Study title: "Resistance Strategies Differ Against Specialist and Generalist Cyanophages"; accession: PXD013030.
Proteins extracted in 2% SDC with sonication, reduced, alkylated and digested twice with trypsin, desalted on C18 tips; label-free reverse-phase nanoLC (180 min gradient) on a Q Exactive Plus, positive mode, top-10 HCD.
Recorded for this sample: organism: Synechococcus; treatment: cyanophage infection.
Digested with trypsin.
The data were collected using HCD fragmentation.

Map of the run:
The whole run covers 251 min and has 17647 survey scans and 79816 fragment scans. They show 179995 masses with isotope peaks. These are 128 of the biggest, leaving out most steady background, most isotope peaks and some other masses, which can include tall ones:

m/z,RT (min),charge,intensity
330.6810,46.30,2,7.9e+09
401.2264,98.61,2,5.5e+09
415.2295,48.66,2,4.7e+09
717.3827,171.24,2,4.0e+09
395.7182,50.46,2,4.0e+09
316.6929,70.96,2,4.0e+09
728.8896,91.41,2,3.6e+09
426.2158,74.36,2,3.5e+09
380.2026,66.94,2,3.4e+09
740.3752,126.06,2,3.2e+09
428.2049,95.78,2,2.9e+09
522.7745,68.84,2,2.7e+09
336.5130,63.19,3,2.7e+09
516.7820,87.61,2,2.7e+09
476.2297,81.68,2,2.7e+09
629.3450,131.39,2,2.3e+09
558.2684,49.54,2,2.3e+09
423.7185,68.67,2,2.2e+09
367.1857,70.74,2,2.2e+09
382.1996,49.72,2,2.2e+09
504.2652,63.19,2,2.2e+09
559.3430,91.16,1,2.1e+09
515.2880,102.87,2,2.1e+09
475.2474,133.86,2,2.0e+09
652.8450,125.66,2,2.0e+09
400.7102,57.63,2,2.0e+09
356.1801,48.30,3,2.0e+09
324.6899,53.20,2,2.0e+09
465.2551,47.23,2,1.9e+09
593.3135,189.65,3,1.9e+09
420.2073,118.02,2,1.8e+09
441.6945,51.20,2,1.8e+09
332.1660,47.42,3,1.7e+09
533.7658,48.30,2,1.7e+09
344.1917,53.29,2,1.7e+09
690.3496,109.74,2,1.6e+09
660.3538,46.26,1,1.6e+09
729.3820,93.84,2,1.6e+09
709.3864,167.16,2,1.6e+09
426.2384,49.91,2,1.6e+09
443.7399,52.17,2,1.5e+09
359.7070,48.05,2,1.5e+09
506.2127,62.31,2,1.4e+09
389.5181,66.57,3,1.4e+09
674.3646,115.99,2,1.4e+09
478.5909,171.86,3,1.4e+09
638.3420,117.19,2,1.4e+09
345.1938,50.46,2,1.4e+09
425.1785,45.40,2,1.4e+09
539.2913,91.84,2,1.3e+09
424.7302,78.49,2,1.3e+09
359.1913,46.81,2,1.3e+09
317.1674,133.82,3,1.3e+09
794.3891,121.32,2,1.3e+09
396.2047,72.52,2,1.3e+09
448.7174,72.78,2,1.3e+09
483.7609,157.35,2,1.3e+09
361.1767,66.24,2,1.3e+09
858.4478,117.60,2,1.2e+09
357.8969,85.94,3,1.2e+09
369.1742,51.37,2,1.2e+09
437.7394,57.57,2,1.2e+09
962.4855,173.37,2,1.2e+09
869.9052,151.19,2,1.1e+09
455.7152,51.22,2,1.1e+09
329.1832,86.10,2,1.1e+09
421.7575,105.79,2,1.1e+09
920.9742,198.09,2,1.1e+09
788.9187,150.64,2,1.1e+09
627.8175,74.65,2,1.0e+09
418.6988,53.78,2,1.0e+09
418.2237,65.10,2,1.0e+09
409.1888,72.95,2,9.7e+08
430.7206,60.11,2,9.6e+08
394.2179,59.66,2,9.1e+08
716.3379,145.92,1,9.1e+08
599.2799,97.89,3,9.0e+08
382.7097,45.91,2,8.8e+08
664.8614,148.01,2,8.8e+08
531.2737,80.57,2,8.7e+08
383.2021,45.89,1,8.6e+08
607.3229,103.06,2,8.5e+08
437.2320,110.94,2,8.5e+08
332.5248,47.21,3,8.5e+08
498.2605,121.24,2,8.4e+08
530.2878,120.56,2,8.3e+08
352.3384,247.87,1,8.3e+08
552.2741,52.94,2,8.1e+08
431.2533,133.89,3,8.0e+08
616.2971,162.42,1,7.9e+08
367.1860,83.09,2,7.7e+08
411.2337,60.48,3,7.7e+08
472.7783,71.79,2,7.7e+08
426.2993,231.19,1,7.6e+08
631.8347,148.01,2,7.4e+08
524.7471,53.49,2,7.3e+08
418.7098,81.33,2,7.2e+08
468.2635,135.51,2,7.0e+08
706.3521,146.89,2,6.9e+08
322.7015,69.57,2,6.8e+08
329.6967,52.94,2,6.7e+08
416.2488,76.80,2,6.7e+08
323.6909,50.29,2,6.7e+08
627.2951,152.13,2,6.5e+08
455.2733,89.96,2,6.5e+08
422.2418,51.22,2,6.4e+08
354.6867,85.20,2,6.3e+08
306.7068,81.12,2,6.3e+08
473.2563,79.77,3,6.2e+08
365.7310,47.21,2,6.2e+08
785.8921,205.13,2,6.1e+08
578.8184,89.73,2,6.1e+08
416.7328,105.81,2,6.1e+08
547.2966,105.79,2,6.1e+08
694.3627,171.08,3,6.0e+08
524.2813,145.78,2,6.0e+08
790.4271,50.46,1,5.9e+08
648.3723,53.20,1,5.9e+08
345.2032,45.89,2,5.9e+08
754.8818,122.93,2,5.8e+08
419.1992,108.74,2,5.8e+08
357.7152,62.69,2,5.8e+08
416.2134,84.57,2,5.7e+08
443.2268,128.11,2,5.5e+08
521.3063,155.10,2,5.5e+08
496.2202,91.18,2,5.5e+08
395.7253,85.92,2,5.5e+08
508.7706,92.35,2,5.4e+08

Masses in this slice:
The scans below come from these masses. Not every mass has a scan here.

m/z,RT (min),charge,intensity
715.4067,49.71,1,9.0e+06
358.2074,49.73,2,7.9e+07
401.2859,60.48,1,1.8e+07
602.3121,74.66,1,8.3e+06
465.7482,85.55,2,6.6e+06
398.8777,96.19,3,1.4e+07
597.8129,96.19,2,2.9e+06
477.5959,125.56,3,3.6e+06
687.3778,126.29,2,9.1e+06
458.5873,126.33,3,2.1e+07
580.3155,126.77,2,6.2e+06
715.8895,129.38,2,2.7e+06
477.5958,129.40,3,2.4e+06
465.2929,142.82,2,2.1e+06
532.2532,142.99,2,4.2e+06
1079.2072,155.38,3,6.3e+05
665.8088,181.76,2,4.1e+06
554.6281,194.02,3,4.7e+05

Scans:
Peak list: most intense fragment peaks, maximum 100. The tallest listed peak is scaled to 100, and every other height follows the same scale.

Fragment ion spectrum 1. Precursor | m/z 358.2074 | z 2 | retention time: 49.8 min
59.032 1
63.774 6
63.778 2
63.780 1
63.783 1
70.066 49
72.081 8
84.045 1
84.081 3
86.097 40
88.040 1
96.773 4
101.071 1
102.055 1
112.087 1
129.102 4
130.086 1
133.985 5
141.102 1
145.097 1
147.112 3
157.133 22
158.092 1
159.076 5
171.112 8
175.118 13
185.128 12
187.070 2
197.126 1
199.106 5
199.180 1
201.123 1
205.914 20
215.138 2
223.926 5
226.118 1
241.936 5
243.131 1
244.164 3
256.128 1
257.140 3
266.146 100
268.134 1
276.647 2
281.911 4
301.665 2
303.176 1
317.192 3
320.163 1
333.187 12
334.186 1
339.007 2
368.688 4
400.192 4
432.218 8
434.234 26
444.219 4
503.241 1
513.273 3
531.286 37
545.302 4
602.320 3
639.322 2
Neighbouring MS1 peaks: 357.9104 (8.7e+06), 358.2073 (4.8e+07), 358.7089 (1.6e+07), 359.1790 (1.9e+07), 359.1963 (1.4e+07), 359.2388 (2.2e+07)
Labelled peaks: 266.146 [y5^2+]; 70.066 [imm. P]; 86.097 [imm. L/I]; 531.286 [y5]; 434.234 [y4]; 157.133 [a2]; 175.118 [y1]; 333.187 [y3]; 185.128 [b2]; 171.112 [internal PT-CO]; 159.076 [internal AS]; 199.106 [internal PT]; 513.273 [y5-H2O]; 602.320 [y6]; 257.140 [y5-H2O^2+]; 301.665 [y6^2+]; 158.092 [y1-NH3]; 112.087 [imm. R-NH3]
Assignment: LAPTASR
Certainty: 98%

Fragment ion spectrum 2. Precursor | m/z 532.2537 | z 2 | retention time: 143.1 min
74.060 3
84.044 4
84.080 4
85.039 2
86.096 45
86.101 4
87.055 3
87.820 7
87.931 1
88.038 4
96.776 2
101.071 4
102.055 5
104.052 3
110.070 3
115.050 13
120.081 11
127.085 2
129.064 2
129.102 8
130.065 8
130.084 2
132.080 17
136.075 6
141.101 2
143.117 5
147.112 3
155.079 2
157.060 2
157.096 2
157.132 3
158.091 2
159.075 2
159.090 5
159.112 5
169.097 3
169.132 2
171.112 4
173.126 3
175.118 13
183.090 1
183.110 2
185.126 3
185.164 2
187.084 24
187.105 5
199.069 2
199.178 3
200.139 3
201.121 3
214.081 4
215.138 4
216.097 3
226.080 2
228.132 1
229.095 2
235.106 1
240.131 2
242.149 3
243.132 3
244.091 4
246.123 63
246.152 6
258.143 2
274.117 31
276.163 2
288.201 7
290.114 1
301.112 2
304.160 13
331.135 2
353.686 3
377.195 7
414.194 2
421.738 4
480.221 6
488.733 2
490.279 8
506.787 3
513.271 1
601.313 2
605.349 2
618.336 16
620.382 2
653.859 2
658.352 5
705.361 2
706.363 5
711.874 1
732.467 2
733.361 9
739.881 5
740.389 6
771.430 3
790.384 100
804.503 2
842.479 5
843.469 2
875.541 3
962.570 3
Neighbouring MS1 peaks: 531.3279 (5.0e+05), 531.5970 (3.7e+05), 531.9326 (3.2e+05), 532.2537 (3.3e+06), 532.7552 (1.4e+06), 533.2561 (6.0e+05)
Labelled peaks: 790.384 [y7]; 246.123 [a2]; 86.096 [imm. L/I]; 274.117 [b2]; 618.336 [y5]; 175.118 [y1]; 733.361 [y6]; 490.279 [y4]; 377.195 [y3]; 480.221 [y8-NH3^2+]; 246.152 [y2]; 159.090 [imm. W]; 244.091 [internal DQ]; 88.038 [imm. D]; 84.044 [imm. Q-NH3]; 101.071 [imm. Q]; 242.149 [internal QL]; 216.097 [internal DQ-CO]; 104.052 [imm. M]; 488.733 [y8^2+]; 601.313 [y5-NH3]; 301.112 [internal GDQ]; 331.135 [b3]; 414.194 [internal GDQL]; 158.091 [y1-NH3]
Assignment: SWGDQLMAR
Certainty: 99%

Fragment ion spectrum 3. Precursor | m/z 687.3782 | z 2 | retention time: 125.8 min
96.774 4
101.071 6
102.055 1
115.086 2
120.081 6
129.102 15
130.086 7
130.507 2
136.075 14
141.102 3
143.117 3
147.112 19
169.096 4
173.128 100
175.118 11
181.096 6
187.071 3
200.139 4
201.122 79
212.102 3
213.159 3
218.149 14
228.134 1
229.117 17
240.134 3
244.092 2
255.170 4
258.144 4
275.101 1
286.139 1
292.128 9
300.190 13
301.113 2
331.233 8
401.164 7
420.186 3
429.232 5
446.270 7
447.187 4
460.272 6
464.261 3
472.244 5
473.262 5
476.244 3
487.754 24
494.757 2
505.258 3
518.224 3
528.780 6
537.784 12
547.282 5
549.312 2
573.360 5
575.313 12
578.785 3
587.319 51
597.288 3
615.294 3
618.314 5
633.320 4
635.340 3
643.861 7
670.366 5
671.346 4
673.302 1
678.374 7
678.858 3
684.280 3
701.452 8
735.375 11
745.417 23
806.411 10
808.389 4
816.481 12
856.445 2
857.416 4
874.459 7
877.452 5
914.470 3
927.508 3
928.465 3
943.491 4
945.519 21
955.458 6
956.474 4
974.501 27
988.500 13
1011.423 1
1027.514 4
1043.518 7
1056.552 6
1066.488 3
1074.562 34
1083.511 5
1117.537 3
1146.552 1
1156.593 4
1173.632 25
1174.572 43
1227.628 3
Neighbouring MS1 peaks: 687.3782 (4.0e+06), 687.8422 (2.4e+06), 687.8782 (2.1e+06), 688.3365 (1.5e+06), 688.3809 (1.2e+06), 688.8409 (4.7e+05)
Labelled peaks: 173.128 [a2]; 201.122 [b2]; 587.319 [y10^2+]; 1074.562 [y9]; 1173.632 [y10]; 945.519 [y8]; 147.112 [y1]; 229.117 [internal VE]; 129.102 [y1-H2O]; 218.149 [y2]; 300.190 [b3]; 537.784 [y9^2+]; 816.481 [y7]; 701.452 [y6]; 331.233 [y3]; 643.861 [y11^2+]; 130.086 [y1-NH3]; 678.374 [precursor-H2O^2+]; 1043.518 [b9]; 460.272 [y4]; 1056.552 [y9-H2O]; 528.780 [y9-H2O^2+]; 573.360 [y5]; 473.262 [y8^2+]; 429.232 [b4]; 1156.593 [b10]; 200.139 [y2-H2O]; 1227.628 [b11]; 914.470 [b8]; 213.159 [internal LV]; 678.858 [precursor-NH3^2+]; 464.261 [y8-H2O^2+]; 927.508 [y8-H2O]; 673.302 [b6]; 102.055 [imm. E]
Assignment: SLVEEDKLELAK
Certainty: 99%

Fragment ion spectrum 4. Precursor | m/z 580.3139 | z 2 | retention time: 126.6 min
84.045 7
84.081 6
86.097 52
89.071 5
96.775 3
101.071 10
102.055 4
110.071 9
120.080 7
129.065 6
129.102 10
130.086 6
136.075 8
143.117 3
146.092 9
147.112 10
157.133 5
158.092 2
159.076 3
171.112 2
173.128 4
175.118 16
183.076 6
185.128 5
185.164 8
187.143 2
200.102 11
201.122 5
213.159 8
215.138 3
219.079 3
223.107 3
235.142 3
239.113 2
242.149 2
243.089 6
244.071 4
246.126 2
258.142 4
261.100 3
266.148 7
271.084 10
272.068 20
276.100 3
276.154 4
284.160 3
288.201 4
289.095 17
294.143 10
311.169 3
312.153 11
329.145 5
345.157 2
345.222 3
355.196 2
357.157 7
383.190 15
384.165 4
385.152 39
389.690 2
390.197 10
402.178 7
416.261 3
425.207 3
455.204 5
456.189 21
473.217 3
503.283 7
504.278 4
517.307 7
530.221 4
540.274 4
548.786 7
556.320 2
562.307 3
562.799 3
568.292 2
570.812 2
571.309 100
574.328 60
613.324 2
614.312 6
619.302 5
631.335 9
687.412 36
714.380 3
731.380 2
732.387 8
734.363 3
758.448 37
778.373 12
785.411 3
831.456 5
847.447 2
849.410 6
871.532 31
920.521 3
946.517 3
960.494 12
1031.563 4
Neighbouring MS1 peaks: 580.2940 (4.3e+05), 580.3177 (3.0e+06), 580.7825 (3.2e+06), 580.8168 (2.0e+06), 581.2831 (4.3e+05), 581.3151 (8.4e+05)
Labelled peaks: 571.309 [precursor-H2O^2+]; 574.328 [y5]; 86.097 [imm. L/I]; 385.152 [b3-NH3]; 758.448 [y7]; 687.412 [y6]; 871.532 [y8]; 456.189 [b4-NH3]; 272.068 [b2-NH3]; 289.095 [b2]; 175.118 [y1]; 101.071 [a1]; 271.084 [b2-H2O]; 517.307 [y4]; 402.178 [b3]; 84.045 [imm. Q-NH3]; 185.128 [internal LA]; 455.204 [b4-H2O]; 157.133 [internal LA-CO]; 1031.563 [y9]; 384.165 [b3-H2O]; 288.201 [y2]; 473.217 [b4]; 261.100 [a2]; 143.117 [internal LG-CO]; 416.261 [y3]; 159.076 [internal GT]; 556.320 [y5-H2O]; 171.112 [internal LG]; 345.157 [internal C[Carbamidomethyl]LA]; 242.149 [internal QL]; 158.092 [y1-NH3]; 568.292 [b5-H2O]
Assignment: QC[Carbamidomethyl]LALGTQLR
Certainty: 99%

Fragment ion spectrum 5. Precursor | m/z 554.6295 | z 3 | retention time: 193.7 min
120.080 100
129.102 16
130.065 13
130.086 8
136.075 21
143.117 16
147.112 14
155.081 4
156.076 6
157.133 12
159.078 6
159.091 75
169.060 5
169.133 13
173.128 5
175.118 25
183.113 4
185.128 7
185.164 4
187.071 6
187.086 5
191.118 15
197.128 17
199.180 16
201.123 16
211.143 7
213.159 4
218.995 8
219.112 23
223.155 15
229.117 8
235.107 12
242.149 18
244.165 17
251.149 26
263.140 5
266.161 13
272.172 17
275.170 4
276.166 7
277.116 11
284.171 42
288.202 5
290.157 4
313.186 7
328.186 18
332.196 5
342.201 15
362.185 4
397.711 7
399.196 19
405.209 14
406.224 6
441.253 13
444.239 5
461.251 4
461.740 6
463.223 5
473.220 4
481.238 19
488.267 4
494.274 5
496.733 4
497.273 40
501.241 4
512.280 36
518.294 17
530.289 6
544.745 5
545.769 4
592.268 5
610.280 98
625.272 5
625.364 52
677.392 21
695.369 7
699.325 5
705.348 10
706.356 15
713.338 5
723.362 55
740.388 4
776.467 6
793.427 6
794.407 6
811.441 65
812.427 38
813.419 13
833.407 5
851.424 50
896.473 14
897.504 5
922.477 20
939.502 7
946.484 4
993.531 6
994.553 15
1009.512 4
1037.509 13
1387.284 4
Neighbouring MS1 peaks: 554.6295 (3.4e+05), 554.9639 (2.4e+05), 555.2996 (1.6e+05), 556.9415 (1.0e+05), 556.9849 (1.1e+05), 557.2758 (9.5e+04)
Labelled peaks: 610.280 [b5]; 159.091 [imm. W]; 811.441 [y6]; 723.362 [b6]; 625.364 [y5]; 851.424 [b7]; 284.171 [y2]; 512.280 [y4]; 251.149 [b2]; 922.477 [y7-NH3]; 481.238 [b4]; 399.196 [y3]; 242.149 [internal LQ]; 201.123 [internal LD-CO]; 129.102 [y1-H2O]; 342.201 [internal LLD]; 223.155 [a2]; 706.356 [y11^2+]; 147.112 [y1]; 266.161 [y2-H2O]; 1037.509 [b8]; 705.348 [b6-H2O]; 229.117 [internal LD]; 130.086 [y1-NH3]; 695.369 [a6]; 313.186 [y5^2+]; 397.711 [y6-NH3^2+]; 939.502 [y7]; 406.224 [y6^2+]; 793.427 [y6-H2O]; 461.740 [y7-NH3^2+]; 494.274 [y4-H2O]; 833.407 [b7-H2O]; 592.268 [b5-H2O]; 463.223 [b4-H2O]; 362.185 [b6^2+]; 473.220 [internal LTEE]; 461.251 [y7-H2O^2+]
Assignment: HLTEELQWLLDHK
Certainty: 90%

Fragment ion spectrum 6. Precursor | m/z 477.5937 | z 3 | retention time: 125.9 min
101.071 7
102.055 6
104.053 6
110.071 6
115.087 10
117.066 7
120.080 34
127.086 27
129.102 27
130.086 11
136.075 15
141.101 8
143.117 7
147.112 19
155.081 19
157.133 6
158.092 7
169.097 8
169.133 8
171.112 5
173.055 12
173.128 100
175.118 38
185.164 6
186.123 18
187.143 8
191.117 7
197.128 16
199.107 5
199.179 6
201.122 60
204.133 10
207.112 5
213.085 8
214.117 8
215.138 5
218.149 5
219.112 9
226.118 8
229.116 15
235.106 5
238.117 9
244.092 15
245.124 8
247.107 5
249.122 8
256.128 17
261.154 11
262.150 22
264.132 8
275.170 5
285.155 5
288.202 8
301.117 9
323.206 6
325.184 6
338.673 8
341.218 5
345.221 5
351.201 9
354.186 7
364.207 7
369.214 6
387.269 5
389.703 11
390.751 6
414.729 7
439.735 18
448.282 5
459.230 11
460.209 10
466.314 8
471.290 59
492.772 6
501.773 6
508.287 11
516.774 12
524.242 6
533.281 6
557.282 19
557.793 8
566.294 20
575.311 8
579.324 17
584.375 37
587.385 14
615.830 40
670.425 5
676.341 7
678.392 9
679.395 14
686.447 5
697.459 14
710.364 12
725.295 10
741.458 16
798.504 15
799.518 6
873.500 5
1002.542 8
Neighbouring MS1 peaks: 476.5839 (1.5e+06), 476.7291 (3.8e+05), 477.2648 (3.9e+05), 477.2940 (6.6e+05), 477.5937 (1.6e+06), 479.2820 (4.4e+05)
Labelled peaks: 173.128 [a2]; 201.122 [b2]; 615.830 [y10^2+]; 129.102 [y1-H2O]; 566.294 [y9^2+]; 147.112 [y1]; 130.086 [y1-NH3]; 1002.542 [y8]; 501.773 [y8^2+]; 492.772 [y8-H2O^2+]; 102.055 [imm. E]; 873.500 [y7]; 218.149 [y2]
Assignment: SLVEEDK[Carbamidomethyl]LELAK
Certainty: 50%
Not ruled out: SLVEEDKLE[Carbamidomethyl]LAK (15%); SLVEED[Carbamidomethyl]KLELAK (10%)
The fragments leave the site open.

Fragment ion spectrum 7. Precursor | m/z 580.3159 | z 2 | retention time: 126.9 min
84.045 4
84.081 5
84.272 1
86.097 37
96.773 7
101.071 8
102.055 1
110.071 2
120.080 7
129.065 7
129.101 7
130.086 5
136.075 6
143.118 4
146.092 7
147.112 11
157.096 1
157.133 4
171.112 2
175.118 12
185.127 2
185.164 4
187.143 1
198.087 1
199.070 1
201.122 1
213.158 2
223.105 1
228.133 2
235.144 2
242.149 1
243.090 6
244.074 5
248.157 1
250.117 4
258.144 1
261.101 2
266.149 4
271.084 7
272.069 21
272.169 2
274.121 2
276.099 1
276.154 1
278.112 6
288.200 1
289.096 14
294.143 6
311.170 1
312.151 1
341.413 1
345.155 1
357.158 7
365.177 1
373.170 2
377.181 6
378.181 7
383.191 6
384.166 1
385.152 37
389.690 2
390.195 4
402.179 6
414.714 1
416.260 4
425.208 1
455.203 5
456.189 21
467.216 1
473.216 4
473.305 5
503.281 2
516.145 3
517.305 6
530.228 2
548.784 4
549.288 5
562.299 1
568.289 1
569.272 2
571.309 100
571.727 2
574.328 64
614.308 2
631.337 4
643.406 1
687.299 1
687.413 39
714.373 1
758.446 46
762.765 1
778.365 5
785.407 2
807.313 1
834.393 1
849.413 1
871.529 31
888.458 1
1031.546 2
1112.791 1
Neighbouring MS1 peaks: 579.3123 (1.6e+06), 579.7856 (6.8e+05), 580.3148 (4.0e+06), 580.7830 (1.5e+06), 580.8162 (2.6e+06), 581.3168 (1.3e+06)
The same precursor as scan 4 and at about the same time. The peaks in common include scan 4's y1, y2, y3, y4, y5, y6, y7 and y8.
Labelled peaks: 571.309 [precursor-H2O^2+]; 574.328 [y5]; 758.446 [y7]; 687.413 [y6]; 86.097 [imm. L/I]; 385.152 [b3-NH3]; 871.529 [y8]; 456.189 [b4-NH3]; 272.069 [b2-NH3]; 289.096 [b2]; 175.118 [y1]; 101.071 [a1]; 271.084 [b2-H2O]; 402.179 [b3]; 517.305 [y4]; 455.203 [b4-H2O]; 84.045 [imm. Q-NH3]; 416.260 [y3]; 157.133 [internal LA-CO]; 473.216 [b4]; 143.118 [internal LG-CO]; 261.101 [a2]; 171.112 [internal LG]; 274.121 [internal C[Carbamidomethyl]L]; 185.127 [internal LA]; 569.272 [b5-NH3]; 384.166 [b3-H2O]; 242.149 [internal QL]; 288.200 [y2]; 568.289 [b5-H2O]; 345.155 [internal C[Carbamidomethyl]LA]
Assignment: QC[Carbamidomethyl]LALGTQLR
Certainty: 99%

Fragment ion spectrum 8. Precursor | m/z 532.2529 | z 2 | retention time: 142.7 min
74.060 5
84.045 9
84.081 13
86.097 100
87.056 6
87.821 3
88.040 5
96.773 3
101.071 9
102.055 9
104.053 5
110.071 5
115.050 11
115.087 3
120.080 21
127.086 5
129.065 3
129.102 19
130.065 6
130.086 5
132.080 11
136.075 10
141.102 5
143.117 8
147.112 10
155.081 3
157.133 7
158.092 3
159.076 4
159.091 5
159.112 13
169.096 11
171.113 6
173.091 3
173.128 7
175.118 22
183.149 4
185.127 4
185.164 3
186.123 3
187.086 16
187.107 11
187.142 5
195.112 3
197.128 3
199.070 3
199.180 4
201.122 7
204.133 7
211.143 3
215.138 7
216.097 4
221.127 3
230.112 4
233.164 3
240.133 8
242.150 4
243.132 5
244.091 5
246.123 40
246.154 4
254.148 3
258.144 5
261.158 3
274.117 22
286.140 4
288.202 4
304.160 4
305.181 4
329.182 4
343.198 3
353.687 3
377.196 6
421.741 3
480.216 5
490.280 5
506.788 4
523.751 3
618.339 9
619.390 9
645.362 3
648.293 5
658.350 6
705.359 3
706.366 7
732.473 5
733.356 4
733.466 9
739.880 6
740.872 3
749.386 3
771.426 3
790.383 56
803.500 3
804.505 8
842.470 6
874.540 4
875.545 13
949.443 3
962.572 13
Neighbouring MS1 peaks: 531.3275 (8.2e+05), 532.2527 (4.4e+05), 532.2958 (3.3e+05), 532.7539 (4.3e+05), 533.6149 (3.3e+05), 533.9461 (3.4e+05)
Same precursor as scan 2 and at about the same time. The peaks in common include scan 2's b2, y1, y2, y3, y4, y5, y6 and y7.
Labelled peaks: 86.097 [imm. L/I]; 790.383 [y7]; 246.123 [a2]; 175.118 [y1]; 274.117 [b2]; 618.339 [y5]; 101.071 [imm. Q]; 84.045 [imm. Q-NH3]; 377.196 [y3]; 490.280 [y4]; 159.091 [imm. W]; 104.053 [imm. M]; 480.216 [y8-NH3^2+]; 88.040 [imm. D]; 246.154 [y2]; 733.356 [y6]; 158.092 [y1-NH3]
Assignment: SWGDQLMAR
Certainty: 99%

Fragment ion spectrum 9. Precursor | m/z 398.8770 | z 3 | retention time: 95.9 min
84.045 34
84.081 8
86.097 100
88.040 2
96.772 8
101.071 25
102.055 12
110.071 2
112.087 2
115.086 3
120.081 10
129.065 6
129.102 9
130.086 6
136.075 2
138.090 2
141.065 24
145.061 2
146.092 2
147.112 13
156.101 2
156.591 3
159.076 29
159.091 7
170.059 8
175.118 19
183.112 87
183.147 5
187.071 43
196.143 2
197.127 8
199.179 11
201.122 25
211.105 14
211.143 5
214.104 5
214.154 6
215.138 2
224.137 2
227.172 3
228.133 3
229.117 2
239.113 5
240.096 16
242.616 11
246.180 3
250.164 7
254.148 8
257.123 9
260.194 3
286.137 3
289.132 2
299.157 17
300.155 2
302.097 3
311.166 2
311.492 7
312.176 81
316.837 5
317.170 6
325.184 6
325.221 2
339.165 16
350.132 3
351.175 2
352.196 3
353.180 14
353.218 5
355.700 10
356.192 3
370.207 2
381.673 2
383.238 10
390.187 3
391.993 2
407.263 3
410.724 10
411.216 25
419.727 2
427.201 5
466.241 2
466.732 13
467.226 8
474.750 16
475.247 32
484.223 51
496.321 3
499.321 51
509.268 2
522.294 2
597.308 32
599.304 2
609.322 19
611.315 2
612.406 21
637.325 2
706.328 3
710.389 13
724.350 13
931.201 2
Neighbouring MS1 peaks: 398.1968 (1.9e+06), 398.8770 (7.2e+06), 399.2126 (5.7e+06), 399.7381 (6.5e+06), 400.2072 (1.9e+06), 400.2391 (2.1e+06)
Labelled peaks: 86.097 [imm. L/I]; 312.176 [y2]; 484.223 [y4]; 84.045 [imm. E-H2O]; 475.247 [y8-NH3^2+]; 597.308 [y5]; 101.071 [imm. Q]; 411.216 [y7-NH3^2+]; 201.122 [a2]; 175.118 [y1]; 299.157 [y5^2+]; 339.165 [b3-H2O]; 474.750 [y8-H2O^2+]; 211.105 [b2-H2O]; 710.389 [y6]; 102.055 [a1]; 199.179 [internal LL-CO]; 242.616 [y4^2+]; 410.724 [y7-H2O^2+]; 355.700 [y6^2+]; 257.123 [internal QQ]; 467.226 [b4-H2O]; 427.201 [y3]; 214.104 [y3^2+]; 356.192 [internal VQQ]; 156.591 [y2^2+]; 228.133 [internal VQ]; 227.172 [internal LL]; 286.137 [internal LGD]; 370.207 [internal QQL]; 419.727 [y7^2+]; 110.071 [imm. H]; 112.087 [imm. R-NH3]; 229.117 [b2]; 88.040 [imm. D]
Assignment: EVQQLLGDHR
Certainty: 99%

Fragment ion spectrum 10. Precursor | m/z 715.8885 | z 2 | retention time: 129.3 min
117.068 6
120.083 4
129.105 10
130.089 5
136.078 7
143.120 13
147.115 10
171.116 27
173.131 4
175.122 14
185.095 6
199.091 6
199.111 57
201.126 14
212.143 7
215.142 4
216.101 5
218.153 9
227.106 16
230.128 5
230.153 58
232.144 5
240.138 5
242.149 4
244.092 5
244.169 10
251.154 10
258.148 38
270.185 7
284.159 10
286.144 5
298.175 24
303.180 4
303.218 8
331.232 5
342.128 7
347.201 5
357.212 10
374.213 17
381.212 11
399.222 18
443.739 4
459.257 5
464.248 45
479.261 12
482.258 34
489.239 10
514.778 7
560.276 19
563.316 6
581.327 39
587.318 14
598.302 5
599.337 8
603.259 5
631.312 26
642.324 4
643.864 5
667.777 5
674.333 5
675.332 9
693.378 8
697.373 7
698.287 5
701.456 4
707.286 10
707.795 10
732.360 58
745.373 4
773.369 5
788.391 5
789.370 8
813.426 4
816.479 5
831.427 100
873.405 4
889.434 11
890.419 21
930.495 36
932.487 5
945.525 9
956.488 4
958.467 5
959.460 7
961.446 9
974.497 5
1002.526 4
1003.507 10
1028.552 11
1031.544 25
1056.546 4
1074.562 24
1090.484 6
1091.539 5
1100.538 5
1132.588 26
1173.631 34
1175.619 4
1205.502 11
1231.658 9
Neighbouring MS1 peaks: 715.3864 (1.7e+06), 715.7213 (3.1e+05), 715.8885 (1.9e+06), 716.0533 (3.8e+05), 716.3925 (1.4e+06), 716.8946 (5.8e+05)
Compared with scan 3, the neutral mass is about 57.02 Da heavier. The peaks in common include that scan's y3, y6, y7, y8, y9, y10, y10^2+ and y11^2+. Shifted by that mass: scan 3's b2 to 258.148, b3 to 357.212, b9 to 1100.538.
Labelled peaks: 230.153 [a2]; 258.148 [b2]; 1173.631 [y10]; 1074.562 [y9]; 587.318 [y10^2+]; 201.126 [y2-NH3]; 147.115 [y1]; 357.212 [b3]; 218.153 [y2]; 945.525 [y8]; 1100.538 [b9]; 240.138 [b2-H2O]; 331.232 [y3]; 643.864 [y11^2+]; 816.479 [y7]; 130.089 [y1-NH3]; 701.456 [y6]; 1056.546 [y9-H2O]
Assignment: [Carbamidomethyl]-SLVEEDKLELAK
Certainty: 75%

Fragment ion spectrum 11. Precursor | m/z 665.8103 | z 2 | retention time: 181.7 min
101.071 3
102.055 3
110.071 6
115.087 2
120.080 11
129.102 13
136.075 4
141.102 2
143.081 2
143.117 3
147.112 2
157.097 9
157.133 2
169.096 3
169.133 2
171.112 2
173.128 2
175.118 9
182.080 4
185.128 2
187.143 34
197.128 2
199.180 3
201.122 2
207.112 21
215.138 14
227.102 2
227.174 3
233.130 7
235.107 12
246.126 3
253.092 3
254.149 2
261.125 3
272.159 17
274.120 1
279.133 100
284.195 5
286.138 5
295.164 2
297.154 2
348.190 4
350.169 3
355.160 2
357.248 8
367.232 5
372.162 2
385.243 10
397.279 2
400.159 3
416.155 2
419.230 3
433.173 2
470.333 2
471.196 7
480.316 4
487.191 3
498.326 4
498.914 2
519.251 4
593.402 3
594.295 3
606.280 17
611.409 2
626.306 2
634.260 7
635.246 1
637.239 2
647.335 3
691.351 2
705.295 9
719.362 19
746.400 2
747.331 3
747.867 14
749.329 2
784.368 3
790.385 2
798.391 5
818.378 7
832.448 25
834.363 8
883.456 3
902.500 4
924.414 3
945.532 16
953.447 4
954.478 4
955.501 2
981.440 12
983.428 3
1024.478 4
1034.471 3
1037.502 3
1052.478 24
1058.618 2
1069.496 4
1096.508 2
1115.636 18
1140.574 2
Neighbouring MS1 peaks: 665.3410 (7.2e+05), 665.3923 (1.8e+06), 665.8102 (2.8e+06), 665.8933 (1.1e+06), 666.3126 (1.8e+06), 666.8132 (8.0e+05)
Labelled peaks: 279.133 [y2]; 1052.478 [b9]; 207.112 [a2]; 235.107 [b2]; 981.440 [b8]; 120.080 [imm. F]; 834.363 [b7]; 471.196 [internal HDFA]; 110.071 [imm. H]; 136.075 [imm. Y]; 348.190 [b3]; 1024.478 [a9]; 182.080 [y1]; 953.447 [a8]; 350.169 [y3]; 419.230 [b4]; 1034.471 [b9-H2O]; 487.191 [internal AYHD]; 983.428 [y8]; 400.159 [internal HDF]; 1096.508 [y9]; 749.329 [y6]; 372.162 [internal AYH]; 416.155 [internal YHD]
Assignment: SFIAYHDFAPY
Certainty: 99%

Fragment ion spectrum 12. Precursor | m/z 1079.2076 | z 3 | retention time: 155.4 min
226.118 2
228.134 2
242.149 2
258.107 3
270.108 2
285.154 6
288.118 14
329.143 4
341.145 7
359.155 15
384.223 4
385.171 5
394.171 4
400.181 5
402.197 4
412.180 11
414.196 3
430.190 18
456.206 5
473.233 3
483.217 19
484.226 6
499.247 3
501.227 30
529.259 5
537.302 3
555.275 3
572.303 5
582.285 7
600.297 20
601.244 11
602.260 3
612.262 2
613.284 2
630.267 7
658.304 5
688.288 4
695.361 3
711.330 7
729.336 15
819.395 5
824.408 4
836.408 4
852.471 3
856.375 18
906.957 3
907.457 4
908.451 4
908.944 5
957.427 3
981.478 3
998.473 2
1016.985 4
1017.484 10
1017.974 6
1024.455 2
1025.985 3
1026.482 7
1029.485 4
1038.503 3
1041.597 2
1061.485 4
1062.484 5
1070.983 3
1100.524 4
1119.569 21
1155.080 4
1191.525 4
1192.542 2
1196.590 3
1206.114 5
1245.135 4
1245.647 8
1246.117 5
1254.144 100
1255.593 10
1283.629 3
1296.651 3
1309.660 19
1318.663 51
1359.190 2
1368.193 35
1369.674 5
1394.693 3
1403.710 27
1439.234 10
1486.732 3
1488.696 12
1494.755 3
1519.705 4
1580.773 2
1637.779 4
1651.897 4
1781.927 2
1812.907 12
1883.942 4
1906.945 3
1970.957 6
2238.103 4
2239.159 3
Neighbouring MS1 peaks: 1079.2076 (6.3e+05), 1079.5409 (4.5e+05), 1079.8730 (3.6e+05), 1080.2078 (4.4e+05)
Labelled peaks: 1254.144 [y26^2+]; 1318.663 [y27^2+]; 1368.193 [y28^2+]; 501.227 [b6]; 1403.710 [y29^2+]; 1119.569 [y23^2+]; 600.297 [b7]; 1309.660 [b28-NH3^2+]; 483.217 [b6-H2O]; 856.375 [y9]; 430.190 [b5]; 359.155 [b4]; 729.336 [b8]; 288.118 [b3]; 1812.907 [y18]; 1488.696 [y15]; 412.180 [b5-H2O]; 1439.234 [y30^2+]; 1245.647 [y26-H2O^2+ 13C]; 582.285 [b7-H2O]; 711.330 [b8-H2O]; 341.145 [b4-H2O]; 285.154 [internal AAAA]; 1970.957 [y20]; 572.303 [a7]; 688.288 [y7]; 1245.135 [y26-H2O^2+]; 1191.525 [y12]; 329.143 [internal DAAA]; 907.457 [y18^2+ 13C]; 402.197 [a5]; 1155.080 [y24^2+]; 1883.942 [y19]; 957.427 [y10]; 473.233 [a6]; 258.107 [internal DAA]; 537.302 [internal PTAPAV]; 906.957 [y18^2+]; 1394.693 [y29-H2O^2+]; 1359.190 [y28-H2O^2+]; 270.108 [b3-H2O]; 242.149 [internal AAV]; 998.473 [b11]
Assignment: TDAAAAVEPTAPAVSAPVKPTVSFTPASPSSSSH
Certainty: 90%

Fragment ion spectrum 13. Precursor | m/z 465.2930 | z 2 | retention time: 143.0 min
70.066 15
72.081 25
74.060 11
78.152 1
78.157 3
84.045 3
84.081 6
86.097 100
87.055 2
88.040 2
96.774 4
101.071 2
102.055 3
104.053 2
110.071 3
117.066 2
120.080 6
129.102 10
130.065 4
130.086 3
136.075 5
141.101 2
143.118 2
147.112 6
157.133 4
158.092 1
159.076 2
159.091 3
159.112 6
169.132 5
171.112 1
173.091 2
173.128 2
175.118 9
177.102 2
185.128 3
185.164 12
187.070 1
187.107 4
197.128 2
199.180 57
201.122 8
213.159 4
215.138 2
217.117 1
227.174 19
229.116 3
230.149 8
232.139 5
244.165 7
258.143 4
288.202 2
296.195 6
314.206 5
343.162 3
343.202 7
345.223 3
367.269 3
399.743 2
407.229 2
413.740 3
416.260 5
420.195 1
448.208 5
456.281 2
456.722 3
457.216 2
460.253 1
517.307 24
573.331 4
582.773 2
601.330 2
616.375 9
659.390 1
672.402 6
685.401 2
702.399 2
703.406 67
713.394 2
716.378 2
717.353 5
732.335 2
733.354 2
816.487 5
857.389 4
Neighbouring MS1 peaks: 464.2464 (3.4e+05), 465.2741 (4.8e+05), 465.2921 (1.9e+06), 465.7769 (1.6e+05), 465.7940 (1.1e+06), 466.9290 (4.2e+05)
Labelled peaks: 86.097 [imm. L/I]; 703.406 [y7]; 199.180 [a2]; 72.081 [imm. V]; 517.307 [y5]; 227.174 [b2]; 74.060 [imm. T]; 175.118 [y1]; 616.375 [y6]; 201.122 [internal LS]; 343.202 [y7-H2O^2+]; 296.195 [b3-H2O]; 159.112 [internal SV-CO]; 416.260 [y4]; 314.206 [b3]; 232.139 [y2]; 816.487 [y8]; 187.107 [internal SV]; 157.133 [internal AL-CO]; 345.223 [y3]; 185.128 [internal AL]; 173.091 [internal TA]; 173.128 [internal LS-CO]; 399.743 [y8-H2O^2+]; 685.401 [y7-H2O]; 456.281 [precursor-H2O^2+]; 143.118 [internal LG-CO]; 171.112 [internal LG]; 158.092 [y1-NH3]
Assignment: LLSVTALGR
Certainty: 99%

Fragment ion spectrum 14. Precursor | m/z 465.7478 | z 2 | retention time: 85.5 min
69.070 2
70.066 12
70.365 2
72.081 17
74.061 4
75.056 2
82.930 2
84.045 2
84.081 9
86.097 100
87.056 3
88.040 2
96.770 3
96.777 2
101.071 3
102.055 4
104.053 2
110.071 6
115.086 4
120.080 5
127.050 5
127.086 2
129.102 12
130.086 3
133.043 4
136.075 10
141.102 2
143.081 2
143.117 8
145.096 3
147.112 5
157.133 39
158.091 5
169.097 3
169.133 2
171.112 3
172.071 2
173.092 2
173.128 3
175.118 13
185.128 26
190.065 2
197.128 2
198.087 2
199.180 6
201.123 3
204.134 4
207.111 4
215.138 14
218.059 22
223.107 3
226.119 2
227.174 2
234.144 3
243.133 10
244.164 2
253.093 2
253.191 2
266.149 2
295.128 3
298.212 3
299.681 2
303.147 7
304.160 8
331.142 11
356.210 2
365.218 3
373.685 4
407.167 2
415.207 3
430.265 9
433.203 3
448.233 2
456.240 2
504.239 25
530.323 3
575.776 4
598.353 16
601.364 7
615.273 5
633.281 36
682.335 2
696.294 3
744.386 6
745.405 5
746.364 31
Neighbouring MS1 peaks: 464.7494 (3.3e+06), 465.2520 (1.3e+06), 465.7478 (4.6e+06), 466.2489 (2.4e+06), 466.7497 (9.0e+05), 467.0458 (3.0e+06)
Labelled peaks: 86.097 [imm. L/I]; 157.133 [a2]; 633.281 [y5]; 746.364 [y6]; 185.128 [b2]; 504.239 [y4]; 215.138 [internal IE-CO]; 175.118 [y1]; 243.133 [internal IE]; 304.160 [y2]; 199.180 [internal LI-CO]; 615.273 [y5-H2O]; 158.091 [y1-NH3]; 102.055 [imm. E]; 373.685 [y6^2+]; 433.203 [y3]; 298.212 [b3]; 84.045 [imm. E-H2O]; 227.174 [internal LI]
Assignment: ALIEAEER
Certainty: 99%

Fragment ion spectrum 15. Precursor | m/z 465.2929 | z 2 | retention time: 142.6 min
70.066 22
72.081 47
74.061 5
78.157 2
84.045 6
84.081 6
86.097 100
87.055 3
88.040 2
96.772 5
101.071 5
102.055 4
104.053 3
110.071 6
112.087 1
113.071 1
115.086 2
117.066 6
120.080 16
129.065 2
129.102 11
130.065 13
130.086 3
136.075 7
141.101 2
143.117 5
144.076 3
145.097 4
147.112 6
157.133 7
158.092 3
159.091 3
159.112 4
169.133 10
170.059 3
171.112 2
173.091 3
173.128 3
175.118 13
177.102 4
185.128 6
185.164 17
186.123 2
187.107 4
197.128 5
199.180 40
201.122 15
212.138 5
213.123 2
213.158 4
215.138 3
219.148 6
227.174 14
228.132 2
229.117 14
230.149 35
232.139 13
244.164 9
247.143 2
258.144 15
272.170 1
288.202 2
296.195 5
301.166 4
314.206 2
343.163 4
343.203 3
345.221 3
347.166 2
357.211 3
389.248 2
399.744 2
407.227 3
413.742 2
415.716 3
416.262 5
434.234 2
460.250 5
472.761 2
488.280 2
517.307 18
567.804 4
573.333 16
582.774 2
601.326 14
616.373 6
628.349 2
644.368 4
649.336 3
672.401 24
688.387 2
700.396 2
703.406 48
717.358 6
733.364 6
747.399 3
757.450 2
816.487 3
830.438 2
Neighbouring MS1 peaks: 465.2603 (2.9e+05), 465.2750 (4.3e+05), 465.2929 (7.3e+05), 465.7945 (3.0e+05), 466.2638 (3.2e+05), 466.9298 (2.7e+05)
Same precursor as scan 13 and at about the same time. Shared peaks include that scan's y1, y2, y3, y4, y5, y6, y7 and y8.
Labelled peaks: 86.097 [imm. L/I]; 703.406 [y7]; 72.081 [imm. V]; 199.180 [a2]; 517.307 [y5]; 201.122 [internal LS]; 227.174 [b2]; 232.139 [y2]; 175.118 [y1]; 157.133 [internal AL-CO]; 616.373 [y6]; 185.128 [internal AL]; 74.061 [imm. T]; 143.117 [internal LG-CO]; 296.195 [b3-H2O]; 416.262 [y4]; 159.112 [internal SV-CO]; 187.107 [internal SV]; 145.097 [internal TA-CO]; 816.487 [y8]; 345.221 [y3]; 343.203 [y7-H2O^2+]; 173.091 [internal TA]; 173.128 [internal LS-CO]; 158.092 [y1-NH3]; 171.112 [internal LG]; 399.744 [y8-H2O^2+]; 314.206 [b3]; 112.087 [imm. R-NH3]
Assignment: LLSVTALGR
Certainty: 99%

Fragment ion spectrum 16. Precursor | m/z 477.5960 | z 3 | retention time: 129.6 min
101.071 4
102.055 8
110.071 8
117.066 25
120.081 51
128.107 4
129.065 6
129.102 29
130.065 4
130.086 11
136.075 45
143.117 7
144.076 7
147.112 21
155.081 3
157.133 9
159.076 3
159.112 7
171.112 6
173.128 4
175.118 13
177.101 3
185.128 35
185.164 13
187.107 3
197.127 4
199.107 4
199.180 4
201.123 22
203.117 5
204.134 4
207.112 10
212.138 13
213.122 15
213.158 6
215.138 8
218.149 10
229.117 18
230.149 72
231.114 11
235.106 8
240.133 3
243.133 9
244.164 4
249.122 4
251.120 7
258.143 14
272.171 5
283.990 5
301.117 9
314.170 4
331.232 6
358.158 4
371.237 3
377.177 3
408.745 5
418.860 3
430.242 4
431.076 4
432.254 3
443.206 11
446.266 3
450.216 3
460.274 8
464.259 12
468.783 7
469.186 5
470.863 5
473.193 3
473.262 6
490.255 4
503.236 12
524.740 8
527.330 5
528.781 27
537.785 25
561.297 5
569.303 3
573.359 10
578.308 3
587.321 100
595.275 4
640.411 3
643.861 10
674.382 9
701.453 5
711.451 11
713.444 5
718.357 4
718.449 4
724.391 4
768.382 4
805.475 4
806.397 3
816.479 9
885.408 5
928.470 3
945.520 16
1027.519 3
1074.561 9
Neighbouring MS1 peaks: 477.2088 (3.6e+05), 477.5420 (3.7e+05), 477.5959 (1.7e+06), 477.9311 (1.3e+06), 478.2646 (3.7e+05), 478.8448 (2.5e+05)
Compared with scan 3, this peptide measures about 57.02 Da heavier. The peaks in common include scan 3's y6, y7, y8, y8^2+, y9, y9^2+, y10^2+ and y11^2+. Moved by the same mass: that scan's b2 to 258.143.
Labelled peaks: 587.321 [y10^2+]; 230.149 [a2]; 185.128 [internal LA]; 129.102 [y1-H2O]; 528.781 [y9-H2O^2+]; 117.066 [a1]; 537.785 [y9^2+]; 201.123 [y2-NH3]; 147.112 [y1]; 229.117 [internal VE]; 945.520 [y8]; 258.143 [b2]; 185.164 [internal LV-CO]; 464.259 [y8-H2O^2+]; 130.086 [y1-NH3]; 643.861 [y11^2+]; 573.359 [y5]; 218.149 [y2]; 243.133 [internal LE]; 1074.561 [y9]; 816.479 [y7]; 157.133 [internal LA-CO]; 102.055 [imm. E]; 215.138 [internal LE-CO]; 460.274 [y4]; 473.262 [y8^2+]; 213.158 [internal LV]; 331.232 [y3]; 408.745 [y7^2+]; 701.453 [y6]; 314.170 [internal ELA]; 358.158 [internal VEE]; 578.308 [y10-H2O^2+]; 240.133 [b2-H2O]
Assignment: [Carbamidomethyl]-SLVEEDKLELAK
Certainty: 80%

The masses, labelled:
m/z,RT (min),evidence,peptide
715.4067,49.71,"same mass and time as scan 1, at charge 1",LAPTASR
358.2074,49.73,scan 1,LAPTASR
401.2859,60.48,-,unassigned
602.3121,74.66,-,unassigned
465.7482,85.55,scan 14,ALIEAEER
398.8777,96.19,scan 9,EVQQLLGDHR
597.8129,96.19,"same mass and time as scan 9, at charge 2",EVQQLLGDHR
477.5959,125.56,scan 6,SLVEEDK[Carbamidomethyl]LELAK (only a guess)
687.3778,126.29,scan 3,SLVEEDKLELAK
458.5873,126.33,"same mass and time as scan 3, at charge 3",SLVEEDKLELAK
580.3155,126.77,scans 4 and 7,QC[Carbamidomethyl]LALGTQLR
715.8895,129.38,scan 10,[Carbamidomethyl]-SLVEEDKLELAK (uncertain)
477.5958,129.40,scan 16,[Carbamidomethyl]-SLVEEDKLELAK (uncertain)
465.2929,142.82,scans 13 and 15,LLSVTALGR
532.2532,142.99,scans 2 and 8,SWGDQLMAR
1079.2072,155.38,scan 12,TDAAAAVEPTAPAVSAPVKPTVSFTPASPSSSSH
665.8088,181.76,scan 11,SFIAYHDFAPY
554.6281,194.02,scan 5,HLTEELQWLLDHK